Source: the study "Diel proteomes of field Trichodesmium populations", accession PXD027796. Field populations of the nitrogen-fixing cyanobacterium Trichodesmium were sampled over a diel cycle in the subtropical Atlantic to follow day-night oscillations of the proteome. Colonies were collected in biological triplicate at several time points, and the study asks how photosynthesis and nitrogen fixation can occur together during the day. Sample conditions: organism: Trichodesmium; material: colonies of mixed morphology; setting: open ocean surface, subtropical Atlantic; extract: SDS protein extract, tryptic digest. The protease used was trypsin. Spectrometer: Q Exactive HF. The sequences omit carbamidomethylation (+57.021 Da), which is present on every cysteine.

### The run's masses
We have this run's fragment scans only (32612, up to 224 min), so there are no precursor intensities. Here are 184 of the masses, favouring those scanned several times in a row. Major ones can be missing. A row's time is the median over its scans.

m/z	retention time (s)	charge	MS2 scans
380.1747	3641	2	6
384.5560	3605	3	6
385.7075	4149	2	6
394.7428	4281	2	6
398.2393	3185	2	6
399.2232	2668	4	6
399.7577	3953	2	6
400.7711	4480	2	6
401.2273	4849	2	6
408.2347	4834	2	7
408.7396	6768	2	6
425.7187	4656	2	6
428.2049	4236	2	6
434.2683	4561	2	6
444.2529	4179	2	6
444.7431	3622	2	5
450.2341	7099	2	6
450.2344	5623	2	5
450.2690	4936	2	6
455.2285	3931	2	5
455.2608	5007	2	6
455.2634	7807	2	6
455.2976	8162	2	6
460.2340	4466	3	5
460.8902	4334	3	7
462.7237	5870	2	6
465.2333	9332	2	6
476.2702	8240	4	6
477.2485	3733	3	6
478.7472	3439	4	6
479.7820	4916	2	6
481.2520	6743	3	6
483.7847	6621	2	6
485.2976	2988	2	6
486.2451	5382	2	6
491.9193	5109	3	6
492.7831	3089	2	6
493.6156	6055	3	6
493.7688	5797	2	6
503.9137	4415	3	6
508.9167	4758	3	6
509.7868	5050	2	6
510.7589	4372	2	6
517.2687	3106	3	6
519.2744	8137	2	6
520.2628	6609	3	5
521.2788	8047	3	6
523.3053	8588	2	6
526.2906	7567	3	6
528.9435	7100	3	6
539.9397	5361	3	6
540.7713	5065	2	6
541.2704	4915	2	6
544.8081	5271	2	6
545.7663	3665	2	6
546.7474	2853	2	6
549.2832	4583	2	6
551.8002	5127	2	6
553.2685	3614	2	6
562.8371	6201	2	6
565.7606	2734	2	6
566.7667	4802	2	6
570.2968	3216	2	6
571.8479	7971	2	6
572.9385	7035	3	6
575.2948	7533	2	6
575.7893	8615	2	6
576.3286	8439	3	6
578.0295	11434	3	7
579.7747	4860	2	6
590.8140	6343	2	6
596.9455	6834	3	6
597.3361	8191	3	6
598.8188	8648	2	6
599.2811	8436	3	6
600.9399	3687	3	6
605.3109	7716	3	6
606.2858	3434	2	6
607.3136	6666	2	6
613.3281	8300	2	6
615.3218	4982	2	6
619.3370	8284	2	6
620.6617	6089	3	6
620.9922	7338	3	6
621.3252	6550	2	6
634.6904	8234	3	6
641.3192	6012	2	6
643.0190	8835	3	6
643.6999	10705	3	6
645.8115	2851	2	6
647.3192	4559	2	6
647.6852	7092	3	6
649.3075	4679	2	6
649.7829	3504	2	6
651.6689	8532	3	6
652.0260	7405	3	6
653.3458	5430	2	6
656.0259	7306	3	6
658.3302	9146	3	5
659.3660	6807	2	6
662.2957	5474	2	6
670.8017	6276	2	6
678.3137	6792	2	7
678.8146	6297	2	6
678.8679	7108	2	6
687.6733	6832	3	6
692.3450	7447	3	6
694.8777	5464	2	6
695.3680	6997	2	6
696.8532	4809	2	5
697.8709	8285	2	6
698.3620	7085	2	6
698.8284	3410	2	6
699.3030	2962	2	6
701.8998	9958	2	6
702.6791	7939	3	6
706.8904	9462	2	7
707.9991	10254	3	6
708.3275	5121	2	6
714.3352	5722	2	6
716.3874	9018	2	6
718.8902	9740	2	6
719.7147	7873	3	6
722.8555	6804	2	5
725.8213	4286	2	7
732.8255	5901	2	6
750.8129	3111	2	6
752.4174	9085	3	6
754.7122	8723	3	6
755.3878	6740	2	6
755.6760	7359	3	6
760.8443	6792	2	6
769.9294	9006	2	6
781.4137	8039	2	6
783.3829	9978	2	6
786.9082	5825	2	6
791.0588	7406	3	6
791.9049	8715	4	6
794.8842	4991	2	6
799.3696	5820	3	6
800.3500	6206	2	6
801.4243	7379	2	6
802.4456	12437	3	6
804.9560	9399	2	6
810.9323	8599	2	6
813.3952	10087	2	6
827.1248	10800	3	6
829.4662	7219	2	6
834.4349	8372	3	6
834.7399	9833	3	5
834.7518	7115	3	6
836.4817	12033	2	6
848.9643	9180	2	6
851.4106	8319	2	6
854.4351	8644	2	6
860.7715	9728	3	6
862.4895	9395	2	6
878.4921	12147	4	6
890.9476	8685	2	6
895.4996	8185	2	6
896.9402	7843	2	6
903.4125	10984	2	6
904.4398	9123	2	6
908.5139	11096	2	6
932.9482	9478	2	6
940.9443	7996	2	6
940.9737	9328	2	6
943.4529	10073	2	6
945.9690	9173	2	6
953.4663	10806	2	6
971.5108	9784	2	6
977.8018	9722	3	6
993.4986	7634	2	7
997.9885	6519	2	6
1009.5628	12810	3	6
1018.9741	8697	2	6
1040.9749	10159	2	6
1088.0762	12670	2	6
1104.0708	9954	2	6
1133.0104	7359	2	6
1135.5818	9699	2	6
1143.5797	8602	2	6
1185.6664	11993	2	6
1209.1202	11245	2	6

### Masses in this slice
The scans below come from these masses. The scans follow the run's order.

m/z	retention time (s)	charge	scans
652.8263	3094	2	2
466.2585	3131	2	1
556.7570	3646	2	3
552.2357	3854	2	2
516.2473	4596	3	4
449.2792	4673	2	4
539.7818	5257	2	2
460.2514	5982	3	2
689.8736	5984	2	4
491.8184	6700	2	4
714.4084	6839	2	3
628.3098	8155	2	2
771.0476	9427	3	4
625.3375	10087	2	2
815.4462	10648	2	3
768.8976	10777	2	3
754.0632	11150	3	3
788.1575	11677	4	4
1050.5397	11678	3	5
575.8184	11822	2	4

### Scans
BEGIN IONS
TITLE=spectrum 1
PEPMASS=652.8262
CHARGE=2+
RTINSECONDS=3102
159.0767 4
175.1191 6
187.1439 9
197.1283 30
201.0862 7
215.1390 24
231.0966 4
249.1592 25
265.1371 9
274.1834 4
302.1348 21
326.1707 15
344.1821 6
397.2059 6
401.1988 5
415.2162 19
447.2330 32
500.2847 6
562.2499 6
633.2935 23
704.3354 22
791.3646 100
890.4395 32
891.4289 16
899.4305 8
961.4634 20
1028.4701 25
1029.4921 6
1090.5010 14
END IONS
Candidates, best first:
* LTEAVSAADSQGR	99%
Annotated peaks: 791.3646 = y8 | 890.4395 = y9 | 447.2330 = y4 | 197.1283 = b2-H2O | 215.1390 = b2 | 633.2935 = y6 | 704.3354 = y7 | 302.1348 = TEA internal | 961.4634 = y10 | 415.2162 = b4 | 326.1707 = b3-H2O | 1090.5010 = y11 | 187.1439 = a2 | 201.0862 = EA internal | 175.1191 = y1 | 344.1821 = b3 | 562.2499 = y5 | 397.2059 = b4-H2O | 231.0966 = TE internal | 159.0767 = SA internal

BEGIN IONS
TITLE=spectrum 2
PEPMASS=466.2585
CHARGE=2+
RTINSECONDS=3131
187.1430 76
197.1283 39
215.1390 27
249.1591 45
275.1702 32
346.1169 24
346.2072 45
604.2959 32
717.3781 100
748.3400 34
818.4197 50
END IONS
Candidates, best first:
* ITIEEAQK	99%
Annotated peaks: 717.3781 = y6 | 187.1430 = a2 | 818.4197 = y7 | 346.2072 = y3 | 197.1283 = b2-H2O | 604.2959 = y5 | 275.1702 = y2 | 215.1390 = b2

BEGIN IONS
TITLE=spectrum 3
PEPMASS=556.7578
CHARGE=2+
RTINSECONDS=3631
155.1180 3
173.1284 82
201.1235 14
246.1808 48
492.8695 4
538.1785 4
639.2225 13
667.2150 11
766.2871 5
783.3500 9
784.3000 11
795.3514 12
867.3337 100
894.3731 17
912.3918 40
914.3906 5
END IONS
Candidates, best first:
* TVEGDDIDVK plus a sodium ion in place of a proton (+21.982 Da), site not determined	40%
Annotated peaks: 867.3337 = b8 | 173.1284 = a2 | 246.1808 = y2 | 912.3918 = y8 | 894.3731 = y8-H2O | 201.1235 = b2 | 639.2225 = b6 | 783.3500 = y7

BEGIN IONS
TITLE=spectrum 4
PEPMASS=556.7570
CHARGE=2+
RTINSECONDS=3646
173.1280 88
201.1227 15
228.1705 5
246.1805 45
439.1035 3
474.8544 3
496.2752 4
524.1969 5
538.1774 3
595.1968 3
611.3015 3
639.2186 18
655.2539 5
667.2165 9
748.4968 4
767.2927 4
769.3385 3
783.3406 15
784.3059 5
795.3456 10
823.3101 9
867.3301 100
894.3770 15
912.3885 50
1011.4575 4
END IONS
Candidates, best first:
* TVEGDDIDVK with a sodium ion in place of a proton (+21.982 Da) (unlocalised)	90%
Annotated peaks: 867.3301 = b8 | 173.1280 = a2 | 912.3885 = y8 | 246.1805 = y2 | 894.3770 = y8-H2O | 783.3406 = y7 | 201.1227 = b2 | 228.1705 = y2-H2O | 496.2752 = y4 | 1011.4575 = y9 | 611.3015 = y5

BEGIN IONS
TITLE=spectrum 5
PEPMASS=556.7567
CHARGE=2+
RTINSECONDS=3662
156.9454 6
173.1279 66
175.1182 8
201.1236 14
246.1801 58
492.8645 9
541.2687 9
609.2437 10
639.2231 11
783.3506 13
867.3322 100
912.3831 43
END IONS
Candidates, best first:
* TVEGDDIDVK with a sodium ion in place of a proton (+21.982 Da); the site is not settled	40%
Annotated peaks: 867.3322 = b8 | 173.1279 = a2 | 246.1801 = y2 | 912.3831 = y8 | 201.1236 = b2 | 783.3506 = y7 | 639.2231 = b6

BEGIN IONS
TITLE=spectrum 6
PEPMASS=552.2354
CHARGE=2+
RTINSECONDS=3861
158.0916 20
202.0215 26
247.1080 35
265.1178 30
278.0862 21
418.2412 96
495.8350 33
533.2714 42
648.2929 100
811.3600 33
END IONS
Candidates, best first:
* EYYDDVSGR	99%
Annotated peaks: 648.2929 = y6 | 418.2412 = y4 | 533.2714 = y5 | 811.3600 = y7 | 265.1178 = a2 | 158.0916 = y1-NH3

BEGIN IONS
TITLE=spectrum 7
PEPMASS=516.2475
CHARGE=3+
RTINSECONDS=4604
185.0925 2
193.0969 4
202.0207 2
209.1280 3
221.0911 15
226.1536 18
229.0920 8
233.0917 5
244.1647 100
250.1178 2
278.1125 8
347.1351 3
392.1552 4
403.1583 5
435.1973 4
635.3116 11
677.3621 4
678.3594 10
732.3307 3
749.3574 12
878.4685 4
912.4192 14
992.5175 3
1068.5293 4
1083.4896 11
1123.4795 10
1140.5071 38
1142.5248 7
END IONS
Candidates, best first: no confident match

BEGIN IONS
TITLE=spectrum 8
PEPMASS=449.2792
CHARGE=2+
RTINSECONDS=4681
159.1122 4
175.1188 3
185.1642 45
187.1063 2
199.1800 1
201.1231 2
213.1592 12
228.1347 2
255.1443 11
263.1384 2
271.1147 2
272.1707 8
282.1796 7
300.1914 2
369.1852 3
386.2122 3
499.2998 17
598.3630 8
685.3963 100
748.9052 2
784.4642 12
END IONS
Candidates, best first:
* IVSVINPR	99%
Annotated peaks: 685.3963 = y6 | 185.1642 = a2 | 499.2998 = y4 | 784.4642 = y7 | 213.1592 = b2 | 255.1443 = y2-NH3 | 598.3630 = y5 | 272.1707 = y2 | 282.1796 = b3-H2O | 159.1122 = VS-CO internal | 386.2122 = y3 | 369.1852 = y3-NH3 | 175.1188 = y1 | 300.1914 = b3 | 228.1347 = IN internal | 187.1063 = VS internal

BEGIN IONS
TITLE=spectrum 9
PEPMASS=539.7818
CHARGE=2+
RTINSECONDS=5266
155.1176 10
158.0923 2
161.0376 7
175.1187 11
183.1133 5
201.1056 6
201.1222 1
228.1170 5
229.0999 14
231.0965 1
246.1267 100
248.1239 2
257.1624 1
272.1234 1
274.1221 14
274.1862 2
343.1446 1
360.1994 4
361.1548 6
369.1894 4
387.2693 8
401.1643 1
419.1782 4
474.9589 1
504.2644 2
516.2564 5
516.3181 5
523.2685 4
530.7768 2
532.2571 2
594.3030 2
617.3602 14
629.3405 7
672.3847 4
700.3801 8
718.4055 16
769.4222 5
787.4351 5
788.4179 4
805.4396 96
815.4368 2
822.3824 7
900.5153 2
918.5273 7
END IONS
Candidates, best first: unassigned

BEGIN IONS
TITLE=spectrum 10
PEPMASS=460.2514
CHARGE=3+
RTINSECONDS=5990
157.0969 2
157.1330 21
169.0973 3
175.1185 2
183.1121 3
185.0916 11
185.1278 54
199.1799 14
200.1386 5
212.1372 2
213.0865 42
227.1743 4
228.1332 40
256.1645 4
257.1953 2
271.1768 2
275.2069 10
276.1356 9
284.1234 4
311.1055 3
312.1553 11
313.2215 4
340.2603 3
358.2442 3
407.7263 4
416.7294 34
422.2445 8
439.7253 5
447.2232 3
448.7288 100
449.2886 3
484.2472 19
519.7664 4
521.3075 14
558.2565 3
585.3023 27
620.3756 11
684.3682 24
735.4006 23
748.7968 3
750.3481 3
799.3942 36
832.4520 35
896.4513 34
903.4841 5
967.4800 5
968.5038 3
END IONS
Candidates, best first:
* GGLLAAPDVYM[+15.9949]KK	99%
Annotated peaks: 448.7288 = y7++ | 185.1278 = LA internal | 213.0865 = PD internal | 228.1332 = b3 | 799.3942 = y6 | 832.4520 = y7-CH4SO | 416.7294 = y7-CH4SO++ | 896.4513 = y7 | 585.3023 = y4 | 684.3682 = y5 | 735.4006 = y6-CH4SO | 157.1330 = LA-CO internal | 484.2472 = y8++ | 521.3075 = y4-CH4SO | 199.1799 = LL-CO internal | 620.3756 = y5-CH4SO | 185.0916 = PD-CO internal | 312.1553 = PDV internal | 275.2069 = y2 | 276.1356 = M[+15.9949]K internal | 422.2445 = y3 | 439.7253 = y7-H2O++ | 200.1386 = a3 | 967.4800 = y8 | 903.4841 = y8-CH4SO | 227.1743 = LL internal | 284.1234 = APD internal | 519.7664 = y9++ | 256.1645 = LAA internal | 750.3481 = PDVYM[+15.9949]K internal | 358.2442 = y3-CH4SO | 311.1055 = YM[+15.9949] internal | 169.0973 = AP internal | 257.1953 = y2-H2O

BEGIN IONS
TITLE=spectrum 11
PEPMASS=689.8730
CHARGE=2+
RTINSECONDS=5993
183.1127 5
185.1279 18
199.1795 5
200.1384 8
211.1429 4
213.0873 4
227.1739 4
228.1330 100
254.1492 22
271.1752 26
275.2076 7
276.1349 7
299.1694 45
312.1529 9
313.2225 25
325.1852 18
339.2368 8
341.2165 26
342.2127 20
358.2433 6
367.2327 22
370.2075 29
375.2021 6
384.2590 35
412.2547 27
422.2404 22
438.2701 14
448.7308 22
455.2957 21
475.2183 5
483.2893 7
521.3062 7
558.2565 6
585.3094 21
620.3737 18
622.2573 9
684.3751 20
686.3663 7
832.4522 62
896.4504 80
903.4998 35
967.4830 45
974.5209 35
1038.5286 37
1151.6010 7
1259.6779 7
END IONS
Same neutral mass as scan 10, at another charge and at about the same time. Shared peaks include scan 10's b3, y2, y3, y4, y5, y7, y7++ and y8.
Candidates, best first:
* GGLLAAPDVYM[+15.9949]KK	99%
Annotated peaks: 228.1330 = b3 | 896.4504 = y7 | 832.4522 = y7-CH4SO | 967.4830 = y8 | 1038.5286 = y9 | 974.5209 = y9-CH4SO | 384.2590 = a5 | 412.2547 = b5 | 341.2165 = b4 | 313.2225 = a4 | 448.7308 = y7++ | 422.2404 = y3 | 455.2957 = a6 | 585.3094 = y4 | 684.3751 = y5 | 185.1279 = LA internal | 620.3737 = y5-CH4SO | 312.1529 = PDV internal | 200.1384 = a3 | 276.1349 = M[+15.9949]K internal | 275.2076 = y2 | 483.2893 = b6 | 1151.6010 = y10 | 521.3062 = y4-CH4SO | 358.2433 = y3-CH4SO | 475.2183 = PDVY internal | 199.1795 = LL-CO internal | 213.0873 = PD internal | 227.1739 = LL internal

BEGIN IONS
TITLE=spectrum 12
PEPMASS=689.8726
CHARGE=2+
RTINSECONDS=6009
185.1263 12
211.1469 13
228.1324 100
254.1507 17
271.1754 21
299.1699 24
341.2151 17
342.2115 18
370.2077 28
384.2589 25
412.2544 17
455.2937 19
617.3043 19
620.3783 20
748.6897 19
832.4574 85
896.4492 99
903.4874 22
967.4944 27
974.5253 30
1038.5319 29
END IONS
Candidates, best first:
* GGLLAAPDVYM[+15.9949]KK	35%
Annotated peaks: 228.1324 = b3 | 896.4492 = y7 | 832.4574 = y7-CH4SO | 974.5253 = y9-CH4SO | 1038.5319 = y9 | 967.4944 = y8 | 384.2589 = a5 | 903.4874 = y8-CH4SO | 620.3783 = y5-CH4SO | 341.2151 = b4 | 412.2544 = b5 | 185.1263 = LA internal

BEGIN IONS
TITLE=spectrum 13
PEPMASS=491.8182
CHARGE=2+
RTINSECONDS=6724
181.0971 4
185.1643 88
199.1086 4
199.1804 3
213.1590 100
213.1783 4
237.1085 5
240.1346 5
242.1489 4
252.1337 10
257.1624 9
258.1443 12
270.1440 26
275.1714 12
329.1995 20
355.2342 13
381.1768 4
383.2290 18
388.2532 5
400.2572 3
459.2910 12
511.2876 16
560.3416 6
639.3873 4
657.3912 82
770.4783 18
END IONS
Candidates, best first:
* VLIPTALQK	99%
Annotated peaks: 213.1590 = b2 | 185.1643 = a2 | 657.3912 = y6 | 270.1440 = PTA internal | 329.1995 = y6++ | 383.2290 = IPTA internal | 770.4783 = y7 | 511.2876 = PTALQ internal | 275.1714 = y2 | 258.1443 = y2-NH3 | 459.2910 = y4 | 252.1337 = PTA-H2O internal | 257.1624 = y2-H2O | 560.3416 = y5 | 388.2532 = y3 | 242.1489 = LQ internal | 639.3873 = y6-H2O | 199.1086 = PT internal | 181.0971 = PT-H2O internal

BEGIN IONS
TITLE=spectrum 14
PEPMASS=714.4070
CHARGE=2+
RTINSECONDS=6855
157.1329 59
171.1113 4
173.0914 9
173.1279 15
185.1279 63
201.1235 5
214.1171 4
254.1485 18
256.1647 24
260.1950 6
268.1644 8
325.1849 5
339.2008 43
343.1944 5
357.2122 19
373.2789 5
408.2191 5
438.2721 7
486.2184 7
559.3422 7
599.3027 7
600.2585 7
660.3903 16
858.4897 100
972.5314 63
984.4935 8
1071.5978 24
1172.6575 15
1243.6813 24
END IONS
Candidates, best first: no confident match

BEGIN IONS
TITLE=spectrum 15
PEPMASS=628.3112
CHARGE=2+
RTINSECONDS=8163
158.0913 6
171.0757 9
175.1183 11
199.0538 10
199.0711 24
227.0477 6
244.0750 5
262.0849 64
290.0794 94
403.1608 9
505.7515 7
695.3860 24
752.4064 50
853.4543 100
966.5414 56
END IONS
Candidates, best first:
* CEITGPYFIR	99%
Annotated peaks: 853.4543 = y7 | 290.0794 = b2 | 262.0849 = a2 | 966.5414 = y8 | 752.4064 = y6 | 695.3860 = y5 | 175.1183 = y1 | 403.1608 = b3 | 158.0913 = y1-NH3

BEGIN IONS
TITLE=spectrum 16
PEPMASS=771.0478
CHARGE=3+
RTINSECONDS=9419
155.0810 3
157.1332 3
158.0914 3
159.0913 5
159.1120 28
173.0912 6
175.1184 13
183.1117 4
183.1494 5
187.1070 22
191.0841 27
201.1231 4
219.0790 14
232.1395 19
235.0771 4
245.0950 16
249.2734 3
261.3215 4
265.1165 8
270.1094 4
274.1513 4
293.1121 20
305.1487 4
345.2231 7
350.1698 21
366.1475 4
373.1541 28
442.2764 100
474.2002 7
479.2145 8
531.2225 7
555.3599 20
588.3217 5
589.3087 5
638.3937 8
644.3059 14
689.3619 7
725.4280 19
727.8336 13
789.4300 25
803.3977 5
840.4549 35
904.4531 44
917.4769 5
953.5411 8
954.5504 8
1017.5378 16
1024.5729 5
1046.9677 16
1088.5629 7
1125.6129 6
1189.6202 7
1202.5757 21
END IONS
Candidates, best first:
* SVYEPM[+15.9949]QTGITAIDSM[+15.9949]IPIGR	99%
Annotated peaks: 442.2764 = y4 | 904.4531 = y8 | 840.4549 = y8-CH4SO | 159.1120 = a2 | 373.1541 = PM[+15.9949]Q internal | 789.4300 = y7 | 187.1070 = b2 | 350.1698 = b3 | 555.3599 = y5 | 293.1121 = YE internal | 232.1395 = y2 | 725.4280 = y7-CH4SO | 245.0950 = PM[+15.9949] internal | 1017.5378 = y9 | 644.3059 = PM[+15.9949]QTGI internal | 175.1184 = y1 | 265.1165 = YE-CO internal | 954.5504 = y9-CH4SO isotope | 953.5411 = y9-CH4SO | 479.2145 = b4 | 638.3937 = y6-CH4SO | 345.2231 = y3 | 474.2002 = PM[+15.9949]QT internal | 1189.6202 = y11 | 531.2225 = PM[+15.9949]QTG internal | 173.0912 = TA internal | 1024.5729 = y10-CH4SO | 158.0914 = y1-NH3 | 155.0810 = TA-H2O internal

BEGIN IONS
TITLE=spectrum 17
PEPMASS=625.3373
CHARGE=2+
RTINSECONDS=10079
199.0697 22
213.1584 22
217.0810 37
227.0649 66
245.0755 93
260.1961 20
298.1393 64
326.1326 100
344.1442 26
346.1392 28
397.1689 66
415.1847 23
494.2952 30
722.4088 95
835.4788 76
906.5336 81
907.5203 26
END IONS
Candidates, best first:
* EDVALVESFIK	99%
Annotated peaks: 326.1326 = b3-H2O | 722.4088 = y6 | 245.0755 = b2 | 906.5336 = y8 | 835.4788 = y7 | 227.0649 = b2-H2O | 397.1689 = b4-H2O | 217.0810 = a2 | 494.2952 = y4 | 344.1442 = b3 | 415.1847 = b4 | 213.1584 = LV internal | 260.1961 = y2

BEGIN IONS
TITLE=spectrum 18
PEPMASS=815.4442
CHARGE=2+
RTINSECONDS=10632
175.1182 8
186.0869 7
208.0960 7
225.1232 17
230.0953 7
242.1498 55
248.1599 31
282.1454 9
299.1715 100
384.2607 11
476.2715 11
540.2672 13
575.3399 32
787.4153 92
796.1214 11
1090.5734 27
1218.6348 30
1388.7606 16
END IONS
Candidates, best first:
* IQGIGAGFVPDVLDTK	99%
Annotated peaks: 299.1715 = b3 | 787.4153 = y7 | 242.1498 = b2 | 575.3399 = y5 | 248.1599 = y2 | 1218.6348 = y12 | 1090.5734 = y10 | 225.1232 = b2-NH3 | 540.2672 = PDVLD internal | 476.2715 = y4 | 282.1454 = b3-NH3 | 186.0869 = QG internal

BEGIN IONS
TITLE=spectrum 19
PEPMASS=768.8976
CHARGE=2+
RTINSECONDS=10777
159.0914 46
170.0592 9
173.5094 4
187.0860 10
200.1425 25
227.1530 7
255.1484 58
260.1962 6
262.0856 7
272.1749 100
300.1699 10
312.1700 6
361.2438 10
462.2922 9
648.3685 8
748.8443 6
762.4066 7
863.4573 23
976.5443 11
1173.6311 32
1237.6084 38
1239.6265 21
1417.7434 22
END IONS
Candidates, best first:
* WLGGM[+15.9949]LTNWTTIK	99%
Annotated peaks: 272.1749 = a2 | 159.0914 = imm(W) | 1237.6084 = y11 | 1173.6311 = y11-CH4SO | 863.4573 = y7 | 976.5443 = y8 | 361.2438 = y3 | 300.1699 = b2 | 462.2922 = y4 | 648.3685 = y5 | 262.0856 = GGM[+15.9949] internal | 762.4066 = y6 | 260.1962 = y2

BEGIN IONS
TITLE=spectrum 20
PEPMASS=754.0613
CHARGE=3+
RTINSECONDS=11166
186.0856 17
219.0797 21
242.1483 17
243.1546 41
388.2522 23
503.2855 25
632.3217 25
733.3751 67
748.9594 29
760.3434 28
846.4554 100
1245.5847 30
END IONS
Candidates, best first:
* AM[+15.9949]LEDIAVLTGGQVITEDAGLK	90%
Annotated peaks: 846.4554 = y8 | 733.3751 = y7 | 760.3434 = b7 | 503.2855 = y5 | 632.3217 = y6 | 388.2522 = y4 | 219.0797 = b2 | 242.1483 = AGL internal | 186.0856 = GQ internal

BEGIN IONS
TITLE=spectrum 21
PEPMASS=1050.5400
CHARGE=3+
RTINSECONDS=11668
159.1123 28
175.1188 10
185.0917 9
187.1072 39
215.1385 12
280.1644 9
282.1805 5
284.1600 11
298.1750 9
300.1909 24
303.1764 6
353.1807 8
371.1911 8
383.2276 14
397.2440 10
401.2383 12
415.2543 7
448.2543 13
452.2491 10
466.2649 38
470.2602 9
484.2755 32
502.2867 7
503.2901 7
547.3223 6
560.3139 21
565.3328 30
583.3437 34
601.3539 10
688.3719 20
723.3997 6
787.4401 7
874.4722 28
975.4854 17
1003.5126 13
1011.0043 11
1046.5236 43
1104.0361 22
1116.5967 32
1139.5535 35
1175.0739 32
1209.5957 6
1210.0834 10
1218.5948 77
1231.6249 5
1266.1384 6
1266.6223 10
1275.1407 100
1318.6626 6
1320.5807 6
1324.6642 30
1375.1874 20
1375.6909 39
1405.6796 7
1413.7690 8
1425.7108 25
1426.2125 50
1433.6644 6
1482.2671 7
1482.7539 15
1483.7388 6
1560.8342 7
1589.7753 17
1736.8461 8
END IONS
Candidates, best first:
* SVITTVVTAADAAGRFPSSSDLESVQGSIQR	99%
Annotated peaks: 1275.1407 = y25++ | 1426.2125 = y28++ isotope | 1046.5236 = y20++ | 1375.6909 = y27++ isotope | 187.1072 = b2 | 1139.5535 = y22++ | 583.3437 = b6-H2O | 484.2755 = b5-H2O | 1175.0739 = y23++ | 1116.5967 = y10 | 1324.6642 = y26++ | 159.1123 = a2 | 874.4722 = y8 | 1425.7108 = y28++ | 300.1909 = b3 | 1104.0361 = y21++ | 560.3139 = y5 | 1375.1874 = y27++ | 688.3719 = y6 | 1589.7753 = y15 | 975.4854 = y18++ | 383.2276 = b4-H2O | 1003.5126 = y9 | 401.2383 = b4 | 215.1385 = IT internal | 1011.0043 = y19++ | 1266.6223 = y25-NH3++ | 175.1188 = y1 | 601.3539 = b6 | 185.0917 = PS internal | 1413.7690 = b15 | 1736.8461 = y16 | 1560.8342 = b16 | 415.2543 = VITT internal | 787.4401 = y7 | 503.2901 = y4 | 1405.6796 = y13 | 502.2867 = b5 | 303.1764 = y2 | 1318.6626 = y12 | 1231.6249 = y11 | 282.1805 = b3-H2O

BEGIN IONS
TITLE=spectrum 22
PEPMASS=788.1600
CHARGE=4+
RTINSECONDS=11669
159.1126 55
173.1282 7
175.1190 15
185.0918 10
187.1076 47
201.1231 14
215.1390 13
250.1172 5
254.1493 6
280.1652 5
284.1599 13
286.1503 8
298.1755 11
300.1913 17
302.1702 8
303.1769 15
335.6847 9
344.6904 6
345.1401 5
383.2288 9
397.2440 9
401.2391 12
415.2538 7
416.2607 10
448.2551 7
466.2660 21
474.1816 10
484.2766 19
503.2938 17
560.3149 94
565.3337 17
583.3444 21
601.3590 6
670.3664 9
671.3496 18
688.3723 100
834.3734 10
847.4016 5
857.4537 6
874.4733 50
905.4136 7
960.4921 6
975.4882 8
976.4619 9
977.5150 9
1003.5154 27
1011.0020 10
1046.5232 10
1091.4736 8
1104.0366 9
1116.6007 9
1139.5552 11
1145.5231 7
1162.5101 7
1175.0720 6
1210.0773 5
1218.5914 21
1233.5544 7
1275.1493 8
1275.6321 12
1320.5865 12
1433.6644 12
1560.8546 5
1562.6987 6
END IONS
The same neutral mass as scan 21, at another charge and at about the same time. Recurring here: that scan's y9, y10, y18++, y19++, y20++, y21++, y22++ and y23++.
Candidates, best first:
* SVITTVVTAADAAGRFPSSSDLESVQGSIQR	99%
Annotated peaks: 688.3723 = y6 | 560.3149 = y5 | 159.1126 = a2 | 874.4733 = y8 | 187.1076 = b2 | 1003.5154 = y9 | 583.3444 = b6-H2O | 484.2766 = b5-H2O | 671.3496 = y6-NH3 | 503.2938 = y4 | 300.1913 = b3 | 303.1769 = y2 | 175.1190 = y1 | 201.1231 = TV internal | 284.1599 = TTV-H2O internal | 215.1390 = IT internal | 401.2391 = b4 | 1139.5552 = y22++ | 1011.0020 = y19++ | 474.1816 = PSSSD internal | 185.0918 = PS internal | 416.2607 = y3 | 1046.5232 = y20++ | 383.2288 = b4-H2O | 1104.0366 = y21++ | 335.6847 = y6-H2O++ | 1116.6007 = y10 | 670.3664 = y6-H2O | 302.1702 = TTV internal | 975.4882 = y18++ | 286.1503 = y2-NH3 | 173.1282 = TV-CO internal | 415.2538 = VITT internal | 1175.0720 = y23++ | 344.6904 = y6++ | 857.4537 = y8-NH3 | 601.3590 = b6

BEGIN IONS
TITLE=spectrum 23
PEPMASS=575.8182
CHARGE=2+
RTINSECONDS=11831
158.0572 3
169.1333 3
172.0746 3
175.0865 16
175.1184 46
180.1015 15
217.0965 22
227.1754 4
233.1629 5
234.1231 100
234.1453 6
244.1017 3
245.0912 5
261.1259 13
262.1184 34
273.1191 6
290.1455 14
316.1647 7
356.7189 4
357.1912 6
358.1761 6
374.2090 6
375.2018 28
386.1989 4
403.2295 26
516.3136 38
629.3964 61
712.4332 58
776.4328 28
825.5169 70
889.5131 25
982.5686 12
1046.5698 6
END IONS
Candidates, best first: no peptide assigned

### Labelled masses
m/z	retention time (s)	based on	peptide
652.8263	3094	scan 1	LTEAVSAADSQGR
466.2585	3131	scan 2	ITIEEAQK
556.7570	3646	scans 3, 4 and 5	TVEGDDIDVK and a sodium ion in place of a proton (+21.982 Da), position not fixed by the fragments
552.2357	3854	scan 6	EYYDDVSGR
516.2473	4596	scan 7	unlabelled
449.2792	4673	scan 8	IVSVINPR
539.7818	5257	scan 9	unlabelled
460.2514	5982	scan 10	GGLLAAPDVYM[+15.9949]KK
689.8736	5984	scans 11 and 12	GGLLAAPDVYM[+15.9949]KK
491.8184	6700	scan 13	VLIPTALQK
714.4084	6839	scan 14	unlabelled
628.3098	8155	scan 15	CEITGPYFIR
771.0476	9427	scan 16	SVYEPM[+15.9949]QTGITAIDSM[+15.9949]IPIGR
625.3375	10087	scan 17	EDVALVESFIK
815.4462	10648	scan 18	IQGIGAGFVPDVLDTK
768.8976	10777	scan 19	WLGGM[+15.9949]LTNWTTIK
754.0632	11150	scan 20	AM[+15.9949]LEDIAVLTGGQVITEDAGLK
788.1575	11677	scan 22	SVITTVVTAADAAGRFPSSSDLESVQGSIQR
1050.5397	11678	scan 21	SVITTVVTAADAAGRFPSSSDLESVQGSIQR
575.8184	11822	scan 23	unlabelled